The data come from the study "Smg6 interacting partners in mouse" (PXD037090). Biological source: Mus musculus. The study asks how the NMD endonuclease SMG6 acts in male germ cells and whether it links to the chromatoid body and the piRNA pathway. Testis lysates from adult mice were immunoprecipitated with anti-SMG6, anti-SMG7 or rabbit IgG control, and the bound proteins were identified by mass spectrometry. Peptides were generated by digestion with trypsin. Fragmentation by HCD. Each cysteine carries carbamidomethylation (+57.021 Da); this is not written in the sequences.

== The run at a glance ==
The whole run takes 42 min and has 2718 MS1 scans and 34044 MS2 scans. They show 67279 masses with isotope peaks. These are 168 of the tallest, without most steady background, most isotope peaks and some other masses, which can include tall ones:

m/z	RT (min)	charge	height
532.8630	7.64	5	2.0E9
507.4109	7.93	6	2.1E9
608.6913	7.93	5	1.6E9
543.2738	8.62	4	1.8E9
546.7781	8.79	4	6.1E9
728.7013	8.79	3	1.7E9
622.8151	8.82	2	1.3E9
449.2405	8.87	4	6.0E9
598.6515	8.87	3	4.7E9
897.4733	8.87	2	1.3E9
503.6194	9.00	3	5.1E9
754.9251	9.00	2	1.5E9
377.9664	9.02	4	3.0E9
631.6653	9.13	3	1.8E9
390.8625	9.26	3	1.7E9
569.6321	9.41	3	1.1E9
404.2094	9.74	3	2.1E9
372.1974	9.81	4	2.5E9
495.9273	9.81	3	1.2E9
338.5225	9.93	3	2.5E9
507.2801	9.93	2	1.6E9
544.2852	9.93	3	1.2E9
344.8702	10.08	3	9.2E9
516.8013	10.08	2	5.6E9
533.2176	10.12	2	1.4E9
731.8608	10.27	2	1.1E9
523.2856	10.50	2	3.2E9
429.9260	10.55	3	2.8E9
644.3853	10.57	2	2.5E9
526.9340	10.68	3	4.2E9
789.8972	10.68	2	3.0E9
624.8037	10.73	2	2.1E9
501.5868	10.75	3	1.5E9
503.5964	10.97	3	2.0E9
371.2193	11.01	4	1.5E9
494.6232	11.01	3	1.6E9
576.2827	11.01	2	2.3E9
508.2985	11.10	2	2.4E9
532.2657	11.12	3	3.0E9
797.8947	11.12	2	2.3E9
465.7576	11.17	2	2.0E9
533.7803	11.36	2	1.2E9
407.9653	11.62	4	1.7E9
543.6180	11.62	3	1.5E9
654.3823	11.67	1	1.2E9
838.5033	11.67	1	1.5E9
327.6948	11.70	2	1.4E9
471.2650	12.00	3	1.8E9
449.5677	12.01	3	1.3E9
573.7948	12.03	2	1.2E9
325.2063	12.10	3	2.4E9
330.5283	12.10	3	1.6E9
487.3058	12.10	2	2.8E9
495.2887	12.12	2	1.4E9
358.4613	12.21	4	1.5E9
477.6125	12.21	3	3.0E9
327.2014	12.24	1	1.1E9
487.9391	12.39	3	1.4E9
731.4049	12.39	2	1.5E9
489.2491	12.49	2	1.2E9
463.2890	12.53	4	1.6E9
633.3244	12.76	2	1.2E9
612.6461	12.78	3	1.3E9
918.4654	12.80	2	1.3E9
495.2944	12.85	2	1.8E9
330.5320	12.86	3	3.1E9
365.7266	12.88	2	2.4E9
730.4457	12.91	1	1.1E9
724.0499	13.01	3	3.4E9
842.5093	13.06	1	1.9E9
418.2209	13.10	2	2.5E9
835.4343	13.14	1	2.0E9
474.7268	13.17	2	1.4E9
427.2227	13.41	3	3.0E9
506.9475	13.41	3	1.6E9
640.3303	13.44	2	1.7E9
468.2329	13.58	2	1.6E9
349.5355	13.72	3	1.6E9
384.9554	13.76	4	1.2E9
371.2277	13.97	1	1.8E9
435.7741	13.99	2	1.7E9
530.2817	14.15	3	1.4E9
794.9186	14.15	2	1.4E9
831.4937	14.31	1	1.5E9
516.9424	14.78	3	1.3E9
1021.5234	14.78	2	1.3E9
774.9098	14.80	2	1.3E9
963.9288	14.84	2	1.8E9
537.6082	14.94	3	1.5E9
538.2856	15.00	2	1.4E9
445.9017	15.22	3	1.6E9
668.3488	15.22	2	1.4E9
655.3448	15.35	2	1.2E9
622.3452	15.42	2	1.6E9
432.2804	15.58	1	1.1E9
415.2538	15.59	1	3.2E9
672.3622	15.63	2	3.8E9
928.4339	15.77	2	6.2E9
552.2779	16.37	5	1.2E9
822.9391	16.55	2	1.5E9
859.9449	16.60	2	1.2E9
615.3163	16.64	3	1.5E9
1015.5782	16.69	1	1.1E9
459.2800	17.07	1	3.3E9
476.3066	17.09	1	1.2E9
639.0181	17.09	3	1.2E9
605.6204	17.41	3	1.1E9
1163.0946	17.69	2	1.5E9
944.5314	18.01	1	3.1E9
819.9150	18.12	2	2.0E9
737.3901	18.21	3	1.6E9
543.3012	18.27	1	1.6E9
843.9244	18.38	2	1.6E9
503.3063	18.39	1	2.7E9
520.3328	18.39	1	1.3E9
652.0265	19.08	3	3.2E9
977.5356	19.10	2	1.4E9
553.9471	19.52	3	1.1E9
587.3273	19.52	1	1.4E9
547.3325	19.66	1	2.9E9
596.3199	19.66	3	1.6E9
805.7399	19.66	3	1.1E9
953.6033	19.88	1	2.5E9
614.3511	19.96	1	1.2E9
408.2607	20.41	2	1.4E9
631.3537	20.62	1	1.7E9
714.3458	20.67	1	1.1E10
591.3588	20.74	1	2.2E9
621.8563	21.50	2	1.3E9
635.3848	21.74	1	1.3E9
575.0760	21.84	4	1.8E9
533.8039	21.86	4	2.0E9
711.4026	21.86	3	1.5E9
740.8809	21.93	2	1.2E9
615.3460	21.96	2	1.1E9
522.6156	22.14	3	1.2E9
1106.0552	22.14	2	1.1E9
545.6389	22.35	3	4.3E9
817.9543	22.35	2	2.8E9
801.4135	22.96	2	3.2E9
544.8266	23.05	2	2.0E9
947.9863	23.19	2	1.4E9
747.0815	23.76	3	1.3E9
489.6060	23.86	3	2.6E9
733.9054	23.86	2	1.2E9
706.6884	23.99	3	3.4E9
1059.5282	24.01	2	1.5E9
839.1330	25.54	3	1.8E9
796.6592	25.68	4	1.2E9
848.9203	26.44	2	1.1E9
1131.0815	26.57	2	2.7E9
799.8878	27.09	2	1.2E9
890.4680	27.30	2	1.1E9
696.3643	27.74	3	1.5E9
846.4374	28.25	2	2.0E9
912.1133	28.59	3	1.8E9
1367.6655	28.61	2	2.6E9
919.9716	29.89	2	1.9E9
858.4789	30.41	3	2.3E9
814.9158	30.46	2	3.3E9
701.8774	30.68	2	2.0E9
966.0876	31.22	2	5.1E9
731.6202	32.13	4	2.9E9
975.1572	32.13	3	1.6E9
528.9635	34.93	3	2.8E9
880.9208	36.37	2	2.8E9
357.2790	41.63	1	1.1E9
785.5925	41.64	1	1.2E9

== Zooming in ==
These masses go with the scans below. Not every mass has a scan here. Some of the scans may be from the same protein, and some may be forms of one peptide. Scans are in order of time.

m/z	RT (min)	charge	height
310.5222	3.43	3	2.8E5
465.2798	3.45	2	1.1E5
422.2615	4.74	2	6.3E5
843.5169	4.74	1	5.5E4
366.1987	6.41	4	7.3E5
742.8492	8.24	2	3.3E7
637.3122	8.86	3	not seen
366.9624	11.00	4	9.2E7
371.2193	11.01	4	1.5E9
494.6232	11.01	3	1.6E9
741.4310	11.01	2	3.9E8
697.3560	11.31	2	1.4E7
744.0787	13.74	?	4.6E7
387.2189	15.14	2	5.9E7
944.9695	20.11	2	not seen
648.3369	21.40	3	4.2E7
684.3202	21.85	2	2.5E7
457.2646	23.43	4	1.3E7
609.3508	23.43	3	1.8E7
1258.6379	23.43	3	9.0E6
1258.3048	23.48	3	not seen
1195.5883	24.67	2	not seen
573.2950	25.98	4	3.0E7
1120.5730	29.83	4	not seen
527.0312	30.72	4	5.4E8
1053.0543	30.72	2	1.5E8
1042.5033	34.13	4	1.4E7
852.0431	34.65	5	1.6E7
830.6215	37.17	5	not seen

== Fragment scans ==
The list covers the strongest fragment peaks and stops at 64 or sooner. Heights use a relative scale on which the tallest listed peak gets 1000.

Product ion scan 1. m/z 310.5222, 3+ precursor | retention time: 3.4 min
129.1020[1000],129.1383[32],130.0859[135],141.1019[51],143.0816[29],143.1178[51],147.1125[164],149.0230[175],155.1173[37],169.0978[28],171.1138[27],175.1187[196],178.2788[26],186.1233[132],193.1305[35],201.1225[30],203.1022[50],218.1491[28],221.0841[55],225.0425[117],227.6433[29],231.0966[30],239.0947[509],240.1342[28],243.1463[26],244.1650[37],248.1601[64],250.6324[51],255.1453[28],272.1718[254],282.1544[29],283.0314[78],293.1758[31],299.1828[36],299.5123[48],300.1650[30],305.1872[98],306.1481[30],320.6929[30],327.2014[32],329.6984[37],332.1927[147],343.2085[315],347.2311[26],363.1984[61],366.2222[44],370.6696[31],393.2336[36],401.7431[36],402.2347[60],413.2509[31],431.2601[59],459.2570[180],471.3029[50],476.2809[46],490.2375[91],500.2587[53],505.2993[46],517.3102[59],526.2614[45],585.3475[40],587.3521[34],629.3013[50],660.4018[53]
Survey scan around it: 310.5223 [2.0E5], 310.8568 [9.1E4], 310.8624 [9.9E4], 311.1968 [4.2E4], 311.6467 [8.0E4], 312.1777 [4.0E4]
Peaks accounted for: 147.11 y1 | 218.15 y2 | 332.19 y4 | 517.31 y6 | 243.15 b3 | 300.17 b4 | 413.25 b5 | 129.10 y1-H2O | 130.09 y1-NH3 | 201.12 y2-NH3 | 282.15 b4-H2O | 272.17 a4
Likeliest peptide: GGKGLGKGGAK
Match confidence: 90%
From: Histone H4 (H4c1, P62806)

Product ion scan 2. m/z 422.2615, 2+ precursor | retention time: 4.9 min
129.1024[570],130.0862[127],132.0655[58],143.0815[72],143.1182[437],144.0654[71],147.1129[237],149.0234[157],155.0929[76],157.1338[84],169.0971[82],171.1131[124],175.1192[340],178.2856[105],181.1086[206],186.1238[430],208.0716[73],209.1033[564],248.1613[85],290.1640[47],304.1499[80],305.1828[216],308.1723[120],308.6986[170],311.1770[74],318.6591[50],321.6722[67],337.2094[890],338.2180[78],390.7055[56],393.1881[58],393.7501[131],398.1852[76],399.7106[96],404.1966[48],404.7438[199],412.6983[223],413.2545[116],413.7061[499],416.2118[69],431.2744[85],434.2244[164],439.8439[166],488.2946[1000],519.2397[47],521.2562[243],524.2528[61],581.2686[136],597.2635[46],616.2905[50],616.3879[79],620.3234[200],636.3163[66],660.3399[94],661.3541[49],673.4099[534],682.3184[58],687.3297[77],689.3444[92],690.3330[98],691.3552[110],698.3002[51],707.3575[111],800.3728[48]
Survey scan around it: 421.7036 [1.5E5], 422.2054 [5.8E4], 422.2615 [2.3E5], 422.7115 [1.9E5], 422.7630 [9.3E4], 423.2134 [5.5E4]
Peaks accounted for: 175.12 y1 | 431.27 y4 | 488.29 y5 | 616.39 y6 | 308.70 y6^2+ | 673.41 y7 | 337.21 y7^2+ | 393.75 y8^2+ | 171.11 b2 | 413.25 b5 | 338.22 b4-H2O | 143.12 a2
Likeliest peptide: GLGKGGAKR
Match confidence: 99%
From: Histone H4 (H4c1, P62806)

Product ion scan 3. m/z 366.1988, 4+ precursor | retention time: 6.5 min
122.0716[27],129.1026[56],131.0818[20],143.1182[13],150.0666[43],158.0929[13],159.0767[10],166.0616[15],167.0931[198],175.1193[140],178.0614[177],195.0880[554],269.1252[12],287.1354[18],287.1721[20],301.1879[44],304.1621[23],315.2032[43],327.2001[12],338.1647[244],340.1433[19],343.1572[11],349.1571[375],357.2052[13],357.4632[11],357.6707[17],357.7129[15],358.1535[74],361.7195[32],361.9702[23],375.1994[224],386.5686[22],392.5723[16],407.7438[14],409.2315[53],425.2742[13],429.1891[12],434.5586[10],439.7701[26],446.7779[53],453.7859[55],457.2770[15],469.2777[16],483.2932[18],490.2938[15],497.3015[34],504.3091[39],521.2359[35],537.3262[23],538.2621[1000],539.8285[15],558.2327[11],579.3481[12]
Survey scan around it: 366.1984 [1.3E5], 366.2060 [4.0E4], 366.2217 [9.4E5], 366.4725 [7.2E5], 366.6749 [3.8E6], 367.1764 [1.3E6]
Peaks accounted for: -
Likeliest peptide: no reliable match

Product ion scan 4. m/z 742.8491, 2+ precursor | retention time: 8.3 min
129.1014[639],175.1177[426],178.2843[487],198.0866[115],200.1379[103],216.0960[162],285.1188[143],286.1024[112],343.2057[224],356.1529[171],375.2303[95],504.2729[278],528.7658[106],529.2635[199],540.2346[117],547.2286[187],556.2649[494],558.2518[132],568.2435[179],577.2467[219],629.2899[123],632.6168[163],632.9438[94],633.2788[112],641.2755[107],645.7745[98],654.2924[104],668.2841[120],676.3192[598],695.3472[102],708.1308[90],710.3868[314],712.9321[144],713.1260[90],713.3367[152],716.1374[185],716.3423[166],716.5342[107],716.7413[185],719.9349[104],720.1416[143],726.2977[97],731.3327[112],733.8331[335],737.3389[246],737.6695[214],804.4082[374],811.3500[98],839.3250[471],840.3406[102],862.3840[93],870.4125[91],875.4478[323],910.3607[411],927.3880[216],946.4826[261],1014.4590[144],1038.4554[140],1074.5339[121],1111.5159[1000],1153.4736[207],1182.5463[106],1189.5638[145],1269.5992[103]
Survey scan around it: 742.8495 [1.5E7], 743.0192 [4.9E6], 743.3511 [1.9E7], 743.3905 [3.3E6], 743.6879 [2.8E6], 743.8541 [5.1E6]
Peaks accounted for: 175.12 y1 | 343.21 y3 | 710.39 y7 | 870.41 y8 | 1014.46 y10 | 1111.52 y11 | 556.26 y11^2+ | 1182.55 y12 | 1269.60 y13 | 216.10 b2 | 198.09 b2-H2O | 285.12 b3-H2O | 286.10 b3-NH3 | 356.15 b4-H2O | 733.83 precursor-H2O^2+
Likeliest peptide: QSSAPGSCPAAQPAR
Match confidence: 99%
From: RING-type E3 ubiquitin transferase (Trim27, Q6NSS3)

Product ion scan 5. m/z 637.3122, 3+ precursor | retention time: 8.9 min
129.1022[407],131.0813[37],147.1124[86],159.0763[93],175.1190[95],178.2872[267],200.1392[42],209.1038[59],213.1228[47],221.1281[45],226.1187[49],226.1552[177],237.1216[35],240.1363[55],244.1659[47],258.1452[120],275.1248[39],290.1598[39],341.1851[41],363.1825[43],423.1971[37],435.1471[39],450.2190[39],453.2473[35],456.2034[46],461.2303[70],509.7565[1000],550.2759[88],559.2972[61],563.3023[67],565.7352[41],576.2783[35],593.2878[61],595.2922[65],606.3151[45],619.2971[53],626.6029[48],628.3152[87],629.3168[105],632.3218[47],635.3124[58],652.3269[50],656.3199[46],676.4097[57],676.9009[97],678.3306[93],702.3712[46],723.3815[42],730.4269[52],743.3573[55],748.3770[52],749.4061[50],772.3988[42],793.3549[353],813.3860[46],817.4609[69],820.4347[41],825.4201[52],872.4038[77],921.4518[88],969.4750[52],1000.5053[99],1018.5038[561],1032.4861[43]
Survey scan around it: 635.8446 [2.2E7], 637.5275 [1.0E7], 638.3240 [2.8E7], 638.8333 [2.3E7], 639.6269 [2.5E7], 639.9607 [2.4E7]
Peaks accounted for: -
Likeliest peptide: unknown

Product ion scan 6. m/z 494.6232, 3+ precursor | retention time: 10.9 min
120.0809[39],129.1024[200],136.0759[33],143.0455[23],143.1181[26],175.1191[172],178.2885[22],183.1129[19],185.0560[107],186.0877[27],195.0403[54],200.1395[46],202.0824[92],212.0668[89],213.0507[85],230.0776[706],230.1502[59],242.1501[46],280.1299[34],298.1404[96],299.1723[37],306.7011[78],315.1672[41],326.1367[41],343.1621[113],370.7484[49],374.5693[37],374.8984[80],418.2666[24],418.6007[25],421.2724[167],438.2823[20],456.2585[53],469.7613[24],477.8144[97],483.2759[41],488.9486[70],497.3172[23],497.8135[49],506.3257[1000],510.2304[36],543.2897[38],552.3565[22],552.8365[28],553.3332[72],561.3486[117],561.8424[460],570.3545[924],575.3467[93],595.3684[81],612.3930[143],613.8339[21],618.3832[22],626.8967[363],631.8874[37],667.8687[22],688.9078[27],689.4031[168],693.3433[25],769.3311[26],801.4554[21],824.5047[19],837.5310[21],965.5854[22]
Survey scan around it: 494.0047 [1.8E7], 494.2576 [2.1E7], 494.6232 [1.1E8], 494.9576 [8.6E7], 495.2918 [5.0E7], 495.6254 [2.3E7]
Peaks accounted for: 175.12 y1 | 612.39 y5 | 306.70 y5^2+ | 370.75 y6^2+ | 421.27 y7^2+ | 477.81 y8^2+ | 506.33 y9^2+ | 570.35 y10^2+ | 626.90 y11^2+ | 418.27 y11^3+ | 230.08 b2 | 343.16 b3 | 595.37 y5-NH3 | 824.50 y7-NH3 | 497.32 y9-H2O^2+ | 497.81 y9-NH3^2+ | 561.35 y10-H2O^2+ | 561.84 y10-NH3^2+ | 618.38 y11-NH3^2+ | 212.07 b2-H2O | 213.05 b2-NH3 | 326.14 b3-NH3 | 510.23 b5-H2O | 202.08 a2 | 315.17 a3 | 488.95 precursor-NH3^3+ | 186.09 internal-QG | 230.15 internal-TK | 242.15 internal-IQ | 299.17 internal-IQG | 438.28 internal-PAIR | 418.60 y11^3+ M+1
Likeliest peptide: DNIQGITKPAIRR
Match confidence: 99%
From: Histone H4 (H4c1, P62806)

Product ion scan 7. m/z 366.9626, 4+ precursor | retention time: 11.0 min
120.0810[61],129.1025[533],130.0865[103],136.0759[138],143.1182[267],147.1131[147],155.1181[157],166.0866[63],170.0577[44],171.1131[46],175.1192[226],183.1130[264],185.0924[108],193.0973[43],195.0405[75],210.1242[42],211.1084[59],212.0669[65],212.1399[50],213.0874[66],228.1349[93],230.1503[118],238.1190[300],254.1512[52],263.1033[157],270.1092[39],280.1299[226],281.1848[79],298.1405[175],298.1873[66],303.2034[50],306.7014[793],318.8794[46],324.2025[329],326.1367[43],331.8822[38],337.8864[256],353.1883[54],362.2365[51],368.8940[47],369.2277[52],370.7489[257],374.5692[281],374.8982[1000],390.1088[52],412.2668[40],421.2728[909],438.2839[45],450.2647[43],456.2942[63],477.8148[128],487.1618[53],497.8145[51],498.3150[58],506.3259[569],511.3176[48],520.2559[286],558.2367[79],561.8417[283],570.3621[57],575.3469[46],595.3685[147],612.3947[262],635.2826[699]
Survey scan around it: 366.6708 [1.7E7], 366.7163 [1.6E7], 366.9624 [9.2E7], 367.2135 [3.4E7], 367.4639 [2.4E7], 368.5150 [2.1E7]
Relative to scan 6, the neutral mass is about 17.03 Da lighter. Shared peaks include scan 6's y1, y5, y5^2+, y6^2+, y7^2+, y8^2+ and y9^2+. Shifted by that mass, divided by the ion's charge: scan 6's y10^2+ to 561.84.
Peaks accounted for: 175.12 y1 | 612.39 y5 | 306.70 y5^2+ | 370.75 y6^2+ | 421.27 y7^2+ | 281.18 y7^3+ | 477.81 y8^2+ | 318.88 y8^3+ | 506.33 y9^2+ | 337.89 y9^3+ | 561.84 y10^2+ | 374.90 y10^3+ | 498.32 y4-NH3 | 595.37 y5-NH3 | 298.19 y5-NH3^2+ | 362.24 y6-NH3^2+ | 412.27 y7-H2O^2+ | 497.81 y9-NH3^2+ | 212.07 b2-H2O | 326.14 b3-NH3 | 143.12 internal-GI-CO | 171.11 internal-GI | 212.14 internal-TK-H2O | 228.13 internal-NI | 230.15 internal-TK | 438.28 internal-PAIR
Likeliest peptide: DNIQ[Ammonia-loss]GITKPAIRR
Match confidence: 50%
Not ruled out: DN[Ammonia-loss]IQGITKPAIRR (prob. 20%); something else (prob. 30%)
From: Histone H4 (H4c1, P62806), if the peptide is right

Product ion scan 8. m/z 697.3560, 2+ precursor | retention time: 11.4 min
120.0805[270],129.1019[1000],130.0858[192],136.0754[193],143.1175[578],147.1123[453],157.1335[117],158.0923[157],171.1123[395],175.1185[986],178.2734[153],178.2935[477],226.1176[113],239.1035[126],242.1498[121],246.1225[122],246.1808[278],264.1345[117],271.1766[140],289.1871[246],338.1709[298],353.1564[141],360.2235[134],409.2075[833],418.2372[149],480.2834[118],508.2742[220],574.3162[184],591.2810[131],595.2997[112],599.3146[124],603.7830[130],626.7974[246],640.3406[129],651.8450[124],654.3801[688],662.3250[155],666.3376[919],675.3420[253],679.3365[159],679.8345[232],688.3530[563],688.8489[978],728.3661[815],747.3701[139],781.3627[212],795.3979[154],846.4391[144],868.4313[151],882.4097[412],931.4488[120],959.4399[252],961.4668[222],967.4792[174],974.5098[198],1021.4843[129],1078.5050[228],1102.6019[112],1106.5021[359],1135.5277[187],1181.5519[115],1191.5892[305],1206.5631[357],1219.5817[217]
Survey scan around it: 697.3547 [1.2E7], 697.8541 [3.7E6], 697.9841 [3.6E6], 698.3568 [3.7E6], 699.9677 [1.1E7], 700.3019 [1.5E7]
Peaks accounted for: 175.12 y1 | 595.30 y4 | 666.34 y5 | 781.36 y6 | 882.41 y7 | 171.11 b2 | 242.15 b3 | 728.37 b7 | 959.44 b9 | 1106.50 b10 | 1219.58 b11 | 158.09 y1-NH3 | 271.18 y2-NH3 | 1021.48 y8-NH3 | 1135.53 y9-NH3 | 1206.56 y10-NH3 | 603.78 y10-NH3^2+ | 143.12 a2 | 1078.51 a10 | 1191.59 a11 | 688.35 precursor-H2O^2+ | 120.08 immonium F
Likeliest peptide: AVANRTDACFIR
Match confidence: 99%
From: 26S proteasome regulatory subunit 7 (Psmc2, P46471)

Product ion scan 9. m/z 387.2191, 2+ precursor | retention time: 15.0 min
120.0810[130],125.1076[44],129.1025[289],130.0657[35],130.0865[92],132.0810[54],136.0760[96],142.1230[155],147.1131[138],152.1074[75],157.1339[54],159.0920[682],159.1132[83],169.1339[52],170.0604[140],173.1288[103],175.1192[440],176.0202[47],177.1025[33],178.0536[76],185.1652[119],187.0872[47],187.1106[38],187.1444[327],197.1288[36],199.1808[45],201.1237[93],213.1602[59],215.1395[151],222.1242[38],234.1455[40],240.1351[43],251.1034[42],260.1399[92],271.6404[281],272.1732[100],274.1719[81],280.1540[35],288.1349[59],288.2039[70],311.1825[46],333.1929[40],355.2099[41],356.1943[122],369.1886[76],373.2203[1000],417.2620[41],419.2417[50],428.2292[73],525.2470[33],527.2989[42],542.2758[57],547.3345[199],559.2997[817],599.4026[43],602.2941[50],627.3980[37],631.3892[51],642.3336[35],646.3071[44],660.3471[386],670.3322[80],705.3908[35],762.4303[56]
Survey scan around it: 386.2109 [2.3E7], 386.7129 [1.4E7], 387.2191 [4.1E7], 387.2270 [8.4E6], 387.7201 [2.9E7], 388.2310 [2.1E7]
Peaks accounted for: -
Likeliest peptide: no reliable match

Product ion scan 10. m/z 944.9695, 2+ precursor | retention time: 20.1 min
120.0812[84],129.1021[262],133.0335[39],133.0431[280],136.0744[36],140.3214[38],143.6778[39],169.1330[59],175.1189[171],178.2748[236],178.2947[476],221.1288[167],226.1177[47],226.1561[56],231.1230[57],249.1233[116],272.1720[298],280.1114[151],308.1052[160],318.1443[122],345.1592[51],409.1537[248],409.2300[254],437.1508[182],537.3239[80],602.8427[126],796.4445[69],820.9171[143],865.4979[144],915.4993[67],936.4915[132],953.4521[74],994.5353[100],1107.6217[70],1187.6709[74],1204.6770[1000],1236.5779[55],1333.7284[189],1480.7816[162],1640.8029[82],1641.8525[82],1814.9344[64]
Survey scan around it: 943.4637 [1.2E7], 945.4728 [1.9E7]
Peaks accounted for: 175.12 y1 | 272.17 y2 | 409.23 y3 | 537.32 y4 | 865.50 y7 | 994.54 y8 | 1107.62 y9 | 1204.68 y10 | 602.84 y10^2+ | 1333.73 y11 | 1480.78 y12 | 1640.80 y13 | 820.92 y13^2+ | 249.12 b2 | 409.15 b3 | 221.13 a2 | 280.11 internal-FC-CO | 308.11 internal-FC | 437.15 internal-CFE | 120.08 immonium F | 133.04 immonium C(cam)
Likeliest peptide: TFCFEPLESQIKHPR
Match confidence: 99%
From: Ubiquitin-like modifier-activating enzyme 6 (Uba6, Q8C7R4)

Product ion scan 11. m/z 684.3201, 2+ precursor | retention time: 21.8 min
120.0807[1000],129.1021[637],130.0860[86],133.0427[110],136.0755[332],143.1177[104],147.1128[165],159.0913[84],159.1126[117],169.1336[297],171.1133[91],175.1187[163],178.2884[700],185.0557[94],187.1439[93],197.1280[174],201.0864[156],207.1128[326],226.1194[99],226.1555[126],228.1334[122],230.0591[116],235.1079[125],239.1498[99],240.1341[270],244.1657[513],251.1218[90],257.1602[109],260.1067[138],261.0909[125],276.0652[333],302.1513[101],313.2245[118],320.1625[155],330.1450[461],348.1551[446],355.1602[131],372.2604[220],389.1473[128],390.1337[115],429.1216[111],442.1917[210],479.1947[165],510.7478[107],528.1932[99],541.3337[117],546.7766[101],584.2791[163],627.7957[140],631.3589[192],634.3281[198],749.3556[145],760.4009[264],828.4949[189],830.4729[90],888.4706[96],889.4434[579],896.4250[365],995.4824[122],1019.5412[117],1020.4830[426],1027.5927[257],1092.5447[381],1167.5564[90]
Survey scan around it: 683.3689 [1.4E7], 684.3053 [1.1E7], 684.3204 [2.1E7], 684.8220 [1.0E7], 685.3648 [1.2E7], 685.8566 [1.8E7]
Peaks accounted for: 147.11 y1 | 244.17 y2 | 372.26 y3 | 631.36 y5 | 760.40 y6 | 889.44 y7 | 1020.48 y8 | 510.75 y8^2+ | 1167.56 y9 | 584.28 y9^2+ | 627.80 y10^2+ | 201.09 b2 | 348.16 b3 | 479.19 b4 | 129.10 y1-H2O | 130.09 y1-NH3 | 226.16 y2-H2O | 330.15 b3-H2O | 320.16 a3 | 389.15 internal-EMQ | 390.13 internal-MEE | 120.08 immonium F
Likeliest peptide: [Acetyl]-ASFMEEMQKPK
Match confidence: 99%
From: Immunoglobulin (CD79A) binding protein 1b (Igbp1b, A0A0B4J1F7)

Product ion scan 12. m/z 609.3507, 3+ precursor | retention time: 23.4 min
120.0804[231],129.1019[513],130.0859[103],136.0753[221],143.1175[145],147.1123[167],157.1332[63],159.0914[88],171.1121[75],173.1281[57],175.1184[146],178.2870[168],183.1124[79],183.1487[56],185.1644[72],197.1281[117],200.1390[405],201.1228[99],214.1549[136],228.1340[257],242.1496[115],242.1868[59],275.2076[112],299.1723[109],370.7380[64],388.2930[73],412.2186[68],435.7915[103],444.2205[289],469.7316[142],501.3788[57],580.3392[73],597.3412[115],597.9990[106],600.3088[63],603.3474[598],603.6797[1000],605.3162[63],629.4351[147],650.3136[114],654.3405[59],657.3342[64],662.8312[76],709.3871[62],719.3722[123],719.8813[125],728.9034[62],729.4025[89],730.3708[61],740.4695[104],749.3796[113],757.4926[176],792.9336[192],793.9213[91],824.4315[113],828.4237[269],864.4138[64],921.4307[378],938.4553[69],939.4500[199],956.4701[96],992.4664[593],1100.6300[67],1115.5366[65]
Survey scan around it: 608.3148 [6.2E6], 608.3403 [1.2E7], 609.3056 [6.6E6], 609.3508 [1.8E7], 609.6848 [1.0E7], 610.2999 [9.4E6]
Peaks accounted for: 147.11 y1 | 275.21 y2 | 388.29 y3 | 501.38 y4 | 629.44 y5 | 757.49 y6 | 435.79 y7^2+ | 1100.63 y9 | 728.90 y12^2+ | 242.15 b2 | 956.47 b8 | 719.88 b12^2+ | 129.10 y1-H2O | 130.09 y1-NH3 | 740.47 y6-NH3 | 370.74 y6-NH3^2+ | 580.34 b5-NH3 | 709.39 b6-NH3 | 412.22 b7-H2O^2+ | 938.46 b8-H2O | 939.45 b8-NH3 | 469.73 b8-H2O^2+ | 214.15 a2 | 603.35 precursor-H2O^3+ | 603.68 precursor-NH3^3+ | 729.40 y12^2+ M+1
Likeliest peptide: QIKQVEDDIQQLLKK
Match confidence: 99%
From: 26S proteasome regulatory subunit 7 (Psmc2, P46471)

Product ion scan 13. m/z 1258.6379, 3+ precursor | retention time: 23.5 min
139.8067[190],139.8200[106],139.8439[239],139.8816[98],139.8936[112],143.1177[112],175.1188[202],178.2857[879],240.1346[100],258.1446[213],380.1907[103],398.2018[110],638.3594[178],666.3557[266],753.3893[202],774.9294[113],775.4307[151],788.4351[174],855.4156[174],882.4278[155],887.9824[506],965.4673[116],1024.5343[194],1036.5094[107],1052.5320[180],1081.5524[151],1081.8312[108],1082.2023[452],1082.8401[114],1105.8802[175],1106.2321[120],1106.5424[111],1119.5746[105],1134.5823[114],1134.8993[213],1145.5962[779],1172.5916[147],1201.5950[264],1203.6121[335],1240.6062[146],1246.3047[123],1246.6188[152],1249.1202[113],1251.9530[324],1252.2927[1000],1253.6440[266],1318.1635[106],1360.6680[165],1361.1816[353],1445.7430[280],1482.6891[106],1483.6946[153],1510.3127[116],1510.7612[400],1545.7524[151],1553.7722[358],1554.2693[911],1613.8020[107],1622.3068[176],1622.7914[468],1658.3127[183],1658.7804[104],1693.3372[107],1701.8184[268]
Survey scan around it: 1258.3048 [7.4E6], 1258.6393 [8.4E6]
Peaks accounted for: 175.12 y1 | 788.44 y6 | 774.93 y12^2+ | 887.98 y14^2+ | 1024.53 y17^2+ | 1081.55 y18^2+ | 1145.60 y19^2+ | 1360.67 y23^2+ | 1445.74 y25^2+ | 1553.77 y27^2+ | 1622.31 y28^2+ | 258.14 b3 | 666.36 b7 | 753.39 b8 | 882.43 b9 | 1052.53 b11 | 1482.69 b15 | 1613.80 y28-NH3^2+ | 240.13 b3-H2O | 143.12 a2 | 638.36 a7 | 1251.95 precursor-H2O^3+ | 1252.29 precursor-NH3^3+ | 775.43 y12^2+ M+1 | 1483.69 b15 M+1 | 1554.27 y27^2+ M+1
Likeliest peptide: GLSLSAHSEGLSEVDKNSGEPENTYILRPIFQQR selected as M+2
Match confidence: 90%
From: Dynein light chain Tctex-type protein 2B (Dynlt2b, Q9CQ66)

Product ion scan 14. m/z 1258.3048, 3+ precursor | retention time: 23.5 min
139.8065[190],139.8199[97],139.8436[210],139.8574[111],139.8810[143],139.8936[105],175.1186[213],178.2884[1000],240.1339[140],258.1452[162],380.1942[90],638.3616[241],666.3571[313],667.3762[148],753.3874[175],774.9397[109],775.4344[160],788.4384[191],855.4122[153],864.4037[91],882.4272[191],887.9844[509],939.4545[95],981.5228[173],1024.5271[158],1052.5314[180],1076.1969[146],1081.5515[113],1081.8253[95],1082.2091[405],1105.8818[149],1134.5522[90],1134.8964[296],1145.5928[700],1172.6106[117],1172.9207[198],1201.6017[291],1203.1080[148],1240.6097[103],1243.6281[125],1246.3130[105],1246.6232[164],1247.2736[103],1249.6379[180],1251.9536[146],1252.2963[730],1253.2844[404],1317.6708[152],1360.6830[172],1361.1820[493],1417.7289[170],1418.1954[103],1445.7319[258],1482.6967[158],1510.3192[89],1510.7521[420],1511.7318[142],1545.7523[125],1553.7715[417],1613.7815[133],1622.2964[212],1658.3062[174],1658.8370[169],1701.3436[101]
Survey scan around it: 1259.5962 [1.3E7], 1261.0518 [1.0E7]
Peaks accounted for: 175.12 y1 | 788.44 y6 | 774.94 y12^2+ | 887.98 y14^2+ | 1024.53 y17^2+ | 1081.55 y18^2+ | 1145.59 y19^2+ | 1203.11 y20^2+ | 1360.68 y23^2+ | 1445.73 y25^2+ | 1553.77 y27^2+ | 1622.30 y28^2+ | 1701.34 y30^2+ | 258.15 b3 | 666.36 b7 | 753.39 b8 | 882.43 b9 | 939.45 b10 | 1052.53 b11 | 1482.70 b15 | 1243.63 y21-H2O^2+ | 1613.78 y28-NH3^2+ | 240.13 b3-H2O | 638.36 a7 | 1251.95 precursor-H2O^3+ | 1252.30 precursor-NH3^3+ | 775.43 y12^2+ M+1 | 1361.18 y23^2+ M+1
Likeliest peptide: GLSLSAHSEGLSEVDKNSGEPENTYILRPIFQQR selected as M+1
Match confidence: 90%
From: Dynein light chain Tctex-type protein 2B (Dynlt2b, Q9CQ66)

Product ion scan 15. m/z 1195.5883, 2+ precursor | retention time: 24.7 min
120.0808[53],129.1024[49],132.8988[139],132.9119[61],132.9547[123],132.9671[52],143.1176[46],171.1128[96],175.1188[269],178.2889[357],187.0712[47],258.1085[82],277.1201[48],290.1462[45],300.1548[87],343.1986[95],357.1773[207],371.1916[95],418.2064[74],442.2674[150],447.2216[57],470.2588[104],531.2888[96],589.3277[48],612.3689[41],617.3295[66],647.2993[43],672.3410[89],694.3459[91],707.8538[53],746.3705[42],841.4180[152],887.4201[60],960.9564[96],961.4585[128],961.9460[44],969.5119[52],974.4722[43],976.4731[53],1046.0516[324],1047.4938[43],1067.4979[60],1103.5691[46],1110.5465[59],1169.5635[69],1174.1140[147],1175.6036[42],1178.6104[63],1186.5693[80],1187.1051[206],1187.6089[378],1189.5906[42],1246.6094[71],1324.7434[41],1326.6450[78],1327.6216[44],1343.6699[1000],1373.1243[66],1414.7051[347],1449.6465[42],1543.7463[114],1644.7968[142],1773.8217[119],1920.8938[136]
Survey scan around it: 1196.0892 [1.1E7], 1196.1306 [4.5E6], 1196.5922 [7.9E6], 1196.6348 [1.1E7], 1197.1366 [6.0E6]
Peaks accounted for: 175.12 y1 | 290.15 y2 | 418.21 y3 | 531.29 y4 | 694.35 y5 | 841.42 y6 | 969.51 y7 | 1189.59 y9 | 1246.61 y10 | 1343.67 y11 | 672.34 y11^2+ | 1414.71 y12 | 707.85 y12^2+ | 1543.75 y13 | 1644.80 y14 | 1773.82 y15 | 887.42 y15^2+ | 1920.89 y16 | 960.96 y16^2+ | 1110.55 y19^2+ | 171.11 b2 | 300.15 b3 | 357.18 b4 | 470.26 b5 | 617.33 b6 | 746.37 b7 | 976.47 b9 | 1047.49 b10 | 1326.65 y11-NH3 | 143.12 a2 | 442.27 a5 | 1186.57 precursor-H2O^2+ | 187.07 internal-EG | 258.11 internal-AEG | 371.19 internal-AEGI | 447.22 internal-EGIF | 120.08 immonium F | 961.46 y16^2+ M+1
Likeliest peptide: VAEGIFETEAPGGYKFYLQDR
Match confidence: 99%
From: Glyoxalase domain-containing protein 4 (Glod4, Q9CPV4)

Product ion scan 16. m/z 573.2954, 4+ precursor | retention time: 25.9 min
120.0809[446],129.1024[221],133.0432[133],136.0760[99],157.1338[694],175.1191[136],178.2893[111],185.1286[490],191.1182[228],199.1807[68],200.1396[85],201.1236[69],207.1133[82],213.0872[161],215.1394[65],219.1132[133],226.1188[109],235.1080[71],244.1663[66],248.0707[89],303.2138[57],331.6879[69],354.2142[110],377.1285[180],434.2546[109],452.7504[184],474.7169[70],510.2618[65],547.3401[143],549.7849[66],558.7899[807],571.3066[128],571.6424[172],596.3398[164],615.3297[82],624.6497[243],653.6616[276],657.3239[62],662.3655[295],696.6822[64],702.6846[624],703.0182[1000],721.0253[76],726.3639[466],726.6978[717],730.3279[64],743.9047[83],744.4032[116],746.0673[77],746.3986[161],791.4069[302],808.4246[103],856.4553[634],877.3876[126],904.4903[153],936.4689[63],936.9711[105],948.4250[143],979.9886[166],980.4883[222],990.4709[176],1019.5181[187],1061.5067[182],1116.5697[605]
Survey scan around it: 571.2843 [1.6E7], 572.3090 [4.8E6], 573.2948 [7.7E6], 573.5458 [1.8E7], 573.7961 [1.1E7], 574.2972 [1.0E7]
Peaks accounted for: 175.12 y1 | 303.21 y2 | 434.25 y3 | 547.34 y4 | 662.37 y5 | 331.69 y5^2+ | 791.41 y6 | 904.49 y7 | 452.75 y7^2+ | 1019.52 y8 | 510.26 y8^2+ | 1116.57 y9 | 558.79 y9^2+ | 615.33 y10^2+ | 743.90 y12^2+ | 856.46 y14^2+ | 571.31 y14^3+ | 936.47 y15^2+ | 624.65 y15^3+ | 979.99 y16^2+ | 653.66 y16^3+ | 702.68 y17^3+ | 726.36 y18^3+ | 185.13 b2 | 1061.51 b9 | 549.78 y9-H2O^2+ | 157.13 a2 | 191.12 internal-AF-CO | 207.11 internal-FS-CO | 213.09 internal-PD | 219.11 internal-AF | 226.12 internal-PQ | 235.11 internal-FS | 248.07 internal-SC | 354.21 internal-PQK | 596.34 internal-PQKEL | 120.08 immonium F | 133.04 immonium C(cam) | 571.64 y14^3+ M+1 | 703.02 y17^3+ M+1 | 726.70 y18^3+ M+1 | 744.40 y12^2+ M+1 | 936.97 y15^2+ M+1 | 980.49 y16^2+ M+1
Likeliest peptide: IAFSCPQKELPDLEDLMKR
Match confidence: 99%
From: Glyoxalase domain-containing protein 4 (Glod4, Q9CPV4)

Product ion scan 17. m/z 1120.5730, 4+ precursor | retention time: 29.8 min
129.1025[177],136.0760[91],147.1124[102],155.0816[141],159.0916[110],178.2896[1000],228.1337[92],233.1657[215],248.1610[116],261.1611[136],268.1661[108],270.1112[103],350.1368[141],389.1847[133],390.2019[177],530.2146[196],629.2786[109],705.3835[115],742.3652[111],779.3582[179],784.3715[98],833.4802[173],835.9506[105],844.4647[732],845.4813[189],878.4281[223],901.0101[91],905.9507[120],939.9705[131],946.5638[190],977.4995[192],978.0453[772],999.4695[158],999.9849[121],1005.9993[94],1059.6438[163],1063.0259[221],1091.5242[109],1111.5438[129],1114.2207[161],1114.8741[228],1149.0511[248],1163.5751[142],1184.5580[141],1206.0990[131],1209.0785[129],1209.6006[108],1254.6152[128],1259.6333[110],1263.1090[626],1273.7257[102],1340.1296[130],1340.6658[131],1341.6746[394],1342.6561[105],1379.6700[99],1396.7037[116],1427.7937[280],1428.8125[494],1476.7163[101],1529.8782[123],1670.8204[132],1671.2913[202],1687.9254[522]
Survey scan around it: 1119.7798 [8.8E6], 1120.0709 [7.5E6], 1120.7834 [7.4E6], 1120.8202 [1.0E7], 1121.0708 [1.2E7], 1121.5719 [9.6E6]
Peaks accounted for: 147.11 y1 | 248.16 y2 | 705.38 y6 | 833.48 y7 | 946.56 y8 | 1059.64 y9 | 1273.73 y11 | 1687.93 y15 | 844.46 y15^2+ | 901.01 y16^2+ | 978.05 y18^2+ | 1254.62 y34^3+ | 261.16 b2 | 390.20 b3 | 1091.52 b9 | 1341.67 b11 | 1063.03 b18^2+ | 1149.05 b20^2+ | 1263.11 b22^2+ | 1340.13 b24^2+ | 1396.70 b25^2+ | 129.10 y1-H2O | 835.95 y15-NH3^2+ | 939.97 b16-H2O^2+ | 233.17 a2 | 155.08 internal-PG | 228.13 internal-QV | 268.17 internal-PGL | 270.11 internal-DPG | 530.21 internal-PSTED | 629.28 internal-PSTEDV
Likeliest peptide: FLELSKEDELHPELESLDGDLDPGLPSTEDVILKTEQVTK
Match confidence: 90%
From: ARF GTPase-activating protein GIT1 (Git1, Q68FF6)

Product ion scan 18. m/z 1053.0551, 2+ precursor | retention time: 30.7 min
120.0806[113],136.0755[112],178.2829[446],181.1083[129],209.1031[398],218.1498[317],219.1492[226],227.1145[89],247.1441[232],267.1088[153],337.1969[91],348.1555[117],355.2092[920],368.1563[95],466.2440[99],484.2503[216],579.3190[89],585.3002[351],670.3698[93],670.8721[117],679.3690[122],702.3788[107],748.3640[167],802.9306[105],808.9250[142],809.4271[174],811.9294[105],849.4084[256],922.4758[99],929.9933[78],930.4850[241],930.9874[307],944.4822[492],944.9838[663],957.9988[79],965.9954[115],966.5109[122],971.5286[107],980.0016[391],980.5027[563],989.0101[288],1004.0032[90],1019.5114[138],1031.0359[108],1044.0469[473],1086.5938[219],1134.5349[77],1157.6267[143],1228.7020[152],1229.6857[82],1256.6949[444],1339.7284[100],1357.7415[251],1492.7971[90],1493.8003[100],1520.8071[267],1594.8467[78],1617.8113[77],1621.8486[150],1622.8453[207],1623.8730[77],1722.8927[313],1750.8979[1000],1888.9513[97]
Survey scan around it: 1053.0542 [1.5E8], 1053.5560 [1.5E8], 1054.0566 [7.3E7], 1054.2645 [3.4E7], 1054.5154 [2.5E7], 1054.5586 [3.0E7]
Peaks accounted for: 218.15 y2 | 355.21 y3 | 484.25 y4 | 585.30 y5 | 748.36 y6 | 849.41 y7 | 1019.51 y9 | 1134.53 y10 | 808.93 y14^2+ | 929.99 y16^2+ | 247.14 b2 | 702.38 b6 | 1086.59 b9 | 1157.63 b10 | 579.32 b10^2+ | 1256.69 b11 | 1357.74 b12 | 679.37 b12^2+ | 1520.81 b13 | 1621.85 b14 | 1750.90 b15 | 944.48 b16^2+ | 980.00 b17^2+ | 337.20 y3-H2O | 466.24 y4-H2O | 1339.73 b12-H2O | 670.37 b12-H2O^2+ | 670.87 b12-NH3^2+ | 219.15 a2 | 1228.70 a11 | 1722.89 a15 | 1044.05 precursor-H2O^2+ | 181.11 internal-HA-CO | 209.10 internal-HA | 267.11 internal-EH | 368.16 internal-TEH | 120.08 immonium F | 136.08 immonium Y | 809.43 y14^2+ M+1 | 944.98 b16^2+ M+1 | 980.50 b17^2+ M+1 | 1622.85 b14 M+1
Likeliest peptide: VFLENVIRDAVTYTEHAK
Match confidence: 99%
From: Histone H4 (H4c1, P62806)

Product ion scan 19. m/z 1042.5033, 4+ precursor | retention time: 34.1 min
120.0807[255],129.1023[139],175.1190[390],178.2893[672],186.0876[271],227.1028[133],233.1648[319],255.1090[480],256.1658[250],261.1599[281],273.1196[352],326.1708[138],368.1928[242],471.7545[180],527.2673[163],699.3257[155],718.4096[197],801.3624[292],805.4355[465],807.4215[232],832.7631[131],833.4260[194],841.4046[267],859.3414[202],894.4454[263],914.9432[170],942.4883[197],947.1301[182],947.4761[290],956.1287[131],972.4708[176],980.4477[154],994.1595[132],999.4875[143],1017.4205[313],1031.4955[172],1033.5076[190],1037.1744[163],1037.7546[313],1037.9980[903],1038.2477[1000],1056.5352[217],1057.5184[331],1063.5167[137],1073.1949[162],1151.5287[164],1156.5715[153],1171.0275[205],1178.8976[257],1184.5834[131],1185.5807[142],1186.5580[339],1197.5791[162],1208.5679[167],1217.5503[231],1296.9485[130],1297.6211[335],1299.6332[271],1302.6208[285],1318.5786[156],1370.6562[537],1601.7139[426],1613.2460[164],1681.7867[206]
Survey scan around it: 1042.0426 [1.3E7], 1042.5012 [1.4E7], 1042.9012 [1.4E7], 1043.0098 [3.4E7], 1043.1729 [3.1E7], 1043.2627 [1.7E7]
Peaks accounted for: 175.12 y1 | 718.41 y6 | 805.44 y7 | 942.49 y8 | 471.75 y8^2+ | 1056.54 y9 | 1184.58 y10 | 947.48 y24^3+ | 1073.19 y27^3+ | 1178.90 y30^3+ | 1302.62 y33^3+ | 261.16 b2 | 1171.03 b19^2+ | 1297.62 y22-H2O^2+ | 233.16 a2 | 1037.75 precursor-H2O^4+ | 1038.00 precursor-NH3^4+ | 120.08 immonium F | 1038.25 precursor-NH3^4+ M+1 | 1185.58 y10 M+1
Likeliest peptide: LFEELAMDVYDEVDRREN[Deamidated]DAVWLATQNHSTLVTER selected as M+1
Match confidence: 30%
Not ruled out: LFEELAMDVYDEVDRRENDAVWLATQNHSTLVTER selected as M+2 (prob. 30%); LFEELAMDVYDEVDRRENDAVWLATQN[Deamidated]HSTLVTER selected as M+1 (prob. 20%); LFEELAMDVYDEVDRRENDAVWLATQ[Deamidated]NHSTLVTER selected as M+1 (prob. 5%)
From: ARF GTPase-activating protein GIT1 (Git1, Q68FF6)

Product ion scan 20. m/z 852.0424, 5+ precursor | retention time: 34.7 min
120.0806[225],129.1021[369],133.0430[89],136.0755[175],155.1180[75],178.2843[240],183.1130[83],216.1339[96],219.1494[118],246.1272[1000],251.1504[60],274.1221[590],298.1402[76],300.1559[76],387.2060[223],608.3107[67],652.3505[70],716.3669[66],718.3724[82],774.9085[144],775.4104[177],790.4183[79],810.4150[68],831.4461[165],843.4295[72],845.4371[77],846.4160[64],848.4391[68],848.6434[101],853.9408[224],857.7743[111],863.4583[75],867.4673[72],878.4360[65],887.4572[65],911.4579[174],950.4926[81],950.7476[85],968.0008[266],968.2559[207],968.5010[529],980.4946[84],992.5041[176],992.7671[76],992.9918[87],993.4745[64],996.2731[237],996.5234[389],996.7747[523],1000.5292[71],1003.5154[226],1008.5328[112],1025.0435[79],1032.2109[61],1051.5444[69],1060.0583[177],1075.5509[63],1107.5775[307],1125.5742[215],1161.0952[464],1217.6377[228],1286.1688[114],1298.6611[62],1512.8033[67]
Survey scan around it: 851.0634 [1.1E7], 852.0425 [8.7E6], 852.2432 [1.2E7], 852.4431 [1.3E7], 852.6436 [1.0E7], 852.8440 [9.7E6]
Peaks accounted for: 652.35 y10^2+ | 716.37 y11^2+ | 853.94 y13^2+ | 1060.06 y17^2+ | 1286.17 y21^2+ | 857.77 y21^3+ | 1008.53 y25^3+ | 1032.21 y26^3+ | 1107.58 y28^3+ | 274.12 b2 | 387.21 b3 | 911.46 b16^2+ | 968.00 b17^2+ | 1003.52 b18^2+ | 1125.57 b20^2+ | 1161.10 b21^2+ | 1217.64 b22^2+ | 845.44 y13-NH3^2+ | 1051.54 y17-NH3^2+ | 133.04 a1 | 246.13 a2 | 848.44 precursor-NH3^5+ | 216.13 internal-SK | 251.15 internal-IH | 298.14 internal-PEA | 300.16 internal-IAD | 120.08 immonium F | 136.08 immonium Y | 848.64 precursor-NH3^5+ M+1 | 968.50 b17^2+ M+1
Likeliest peptide: CLIADFSKPEAPLEIHLAMLALDQFQENYNRKPNIR selected as M+1
Match confidence: 90%
From: Ubiquitin-like modifier-activating enzyme 6 (Uba6, Q8C7R4)

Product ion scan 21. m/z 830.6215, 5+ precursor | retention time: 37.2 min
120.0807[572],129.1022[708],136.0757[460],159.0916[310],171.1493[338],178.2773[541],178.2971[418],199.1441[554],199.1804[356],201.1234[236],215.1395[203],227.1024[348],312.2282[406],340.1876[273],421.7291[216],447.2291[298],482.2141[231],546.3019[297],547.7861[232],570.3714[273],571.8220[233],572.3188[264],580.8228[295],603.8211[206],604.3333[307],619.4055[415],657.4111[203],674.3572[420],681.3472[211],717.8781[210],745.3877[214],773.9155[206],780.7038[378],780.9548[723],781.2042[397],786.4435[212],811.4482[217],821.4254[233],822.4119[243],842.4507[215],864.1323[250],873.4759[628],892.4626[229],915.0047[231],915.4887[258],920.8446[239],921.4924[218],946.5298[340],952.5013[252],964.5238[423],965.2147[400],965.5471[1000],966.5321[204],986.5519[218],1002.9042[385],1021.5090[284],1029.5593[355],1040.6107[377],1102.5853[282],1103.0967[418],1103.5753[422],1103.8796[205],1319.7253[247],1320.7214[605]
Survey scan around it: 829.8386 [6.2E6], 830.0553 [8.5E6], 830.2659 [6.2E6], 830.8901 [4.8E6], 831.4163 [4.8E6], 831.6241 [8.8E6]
Peaks accounted for: 447.23 y4 | 546.30 y5 | 674.36 y6 | 745.39 y7 | 842.45 y8 | 421.73 y8^2+ | 482.21 b4 | 681.35 b12^2+ | 892.46 b16^2+ | 1021.51 b19^2+ | 159.09 immonium W
Likeliest peptide: HSAWPPTLLQMVHTLASNGANSIWEHSLLDPAQVQSGR
Match confidence: 60%
Not ruled out: something else (prob. 40%)
From: ARF GTPase-activating protein GIT1 (Git1, Q68FF6), if the peptide is right

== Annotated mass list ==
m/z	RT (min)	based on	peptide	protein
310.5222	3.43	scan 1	GGKGLGKGGAK	H4c1
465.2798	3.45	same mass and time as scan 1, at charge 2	GGKGLGKGGAK	H4c1
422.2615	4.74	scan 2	GLGKGGAKR	H4c1
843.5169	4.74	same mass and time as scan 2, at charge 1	GLGKGGAKR	H4c1
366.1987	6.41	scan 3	no label	-
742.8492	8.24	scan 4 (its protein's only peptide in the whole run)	QSSAPGSCPAAQPAR	Trim27 (rests on one peptide)
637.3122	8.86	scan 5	no label	-
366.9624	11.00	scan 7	DNIQ[Ammonia-loss]GITKPAIRR (uncertain)	H4c1, if the peptide is right
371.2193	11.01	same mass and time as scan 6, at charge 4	DNIQGITKPAIRR	H4c1
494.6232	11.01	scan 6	DNIQGITKPAIRR	H4c1
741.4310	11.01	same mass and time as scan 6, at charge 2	DNIQGITKPAIRR	H4c1
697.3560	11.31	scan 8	AVANRTDACFIR	Psmc2
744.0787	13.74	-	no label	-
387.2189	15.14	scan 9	no label	-
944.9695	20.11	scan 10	TFCFEPLESQIKHPR	Uba6
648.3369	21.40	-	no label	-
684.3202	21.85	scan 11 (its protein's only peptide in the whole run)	[Acetyl]-ASFMEEMQKPK	Igbp1b (rests on one peptide)
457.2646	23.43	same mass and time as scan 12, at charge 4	QIKQVEDDIQQLLKK	Psmc2
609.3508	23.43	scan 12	QIKQVEDDIQQLLKK	Psmc2
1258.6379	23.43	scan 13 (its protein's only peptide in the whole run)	GLSLSAHSEGLSEVDKNSGEPENTYILRPIFQQR selected as M+2	Dynlt2b (rests on one peptide)
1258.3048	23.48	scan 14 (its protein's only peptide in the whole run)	GLSLSAHSEGLSEVDKNSGEPENTYILRPIFQQR selected as M+1	Dynlt2b (rests on one peptide)
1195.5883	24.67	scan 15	VAEGIFETEAPGGYKFYLQDR	Glod4
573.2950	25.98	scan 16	IAFSCPQKELPDLEDLMKR	Glod4
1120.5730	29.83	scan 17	FLELSKEDELHPELESLDGDLDPGLPSTEDVILKTEQVTK	Git1
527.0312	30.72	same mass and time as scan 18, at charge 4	VFLENVIRDAVTYTEHAK	H4c1
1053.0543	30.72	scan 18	VFLENVIRDAVTYTEHAK	H4c1
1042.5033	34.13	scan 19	LFEELAMDVYDEVDRREN[Deamidated]DAVWLATQNHSTLVTER selected as M+1 (uncertain)	Git1
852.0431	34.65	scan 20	CLIADFSKPEAPLEIHLAMLALDQFQENYNRKPNIR selected as M+1	Uba6
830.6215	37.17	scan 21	HSAWPPTLLQMVHTLASNGANSIWEHSLLDPAQVQSGR (uncertain)	Git1, if the peptide is right

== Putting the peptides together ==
- Scans 1, 2, 6 and 18: 4 peptides of Histone H4 (H4c1, P62806). These scans cover residues 7-18, 25-37 and 61-78 of its 103 residues. Scan 7 may belong here too.
- Scans 8 and 12: 2 peptides of 26S proteasome regulatory subunit 7 (Psmc2, P46471). These scans cover residues 44-58 and 228-239 of its 433 residues.
- Scans 10 and 20: 2 peptides of Ubiquitin-like modifier-activating enzyme 6 (Uba6, Q8C7R4). These scans cover residues 296-346 of its 1053 residues.
- Scans 15 and 16: 2 peptides of Glyoxalase domain-containing protein 4 (Glod4, Q9CPV4). These scans cover residues 110-130 and 202-220 of its 298 residues.
- Scans 17 and 19: 2 peptides of ARF GTPase-activating protein GIT1 (Git1, Q68FF6). These scans cover residues 284-318 and 624-663 of its 770 residues. Scan 21 may belong here too.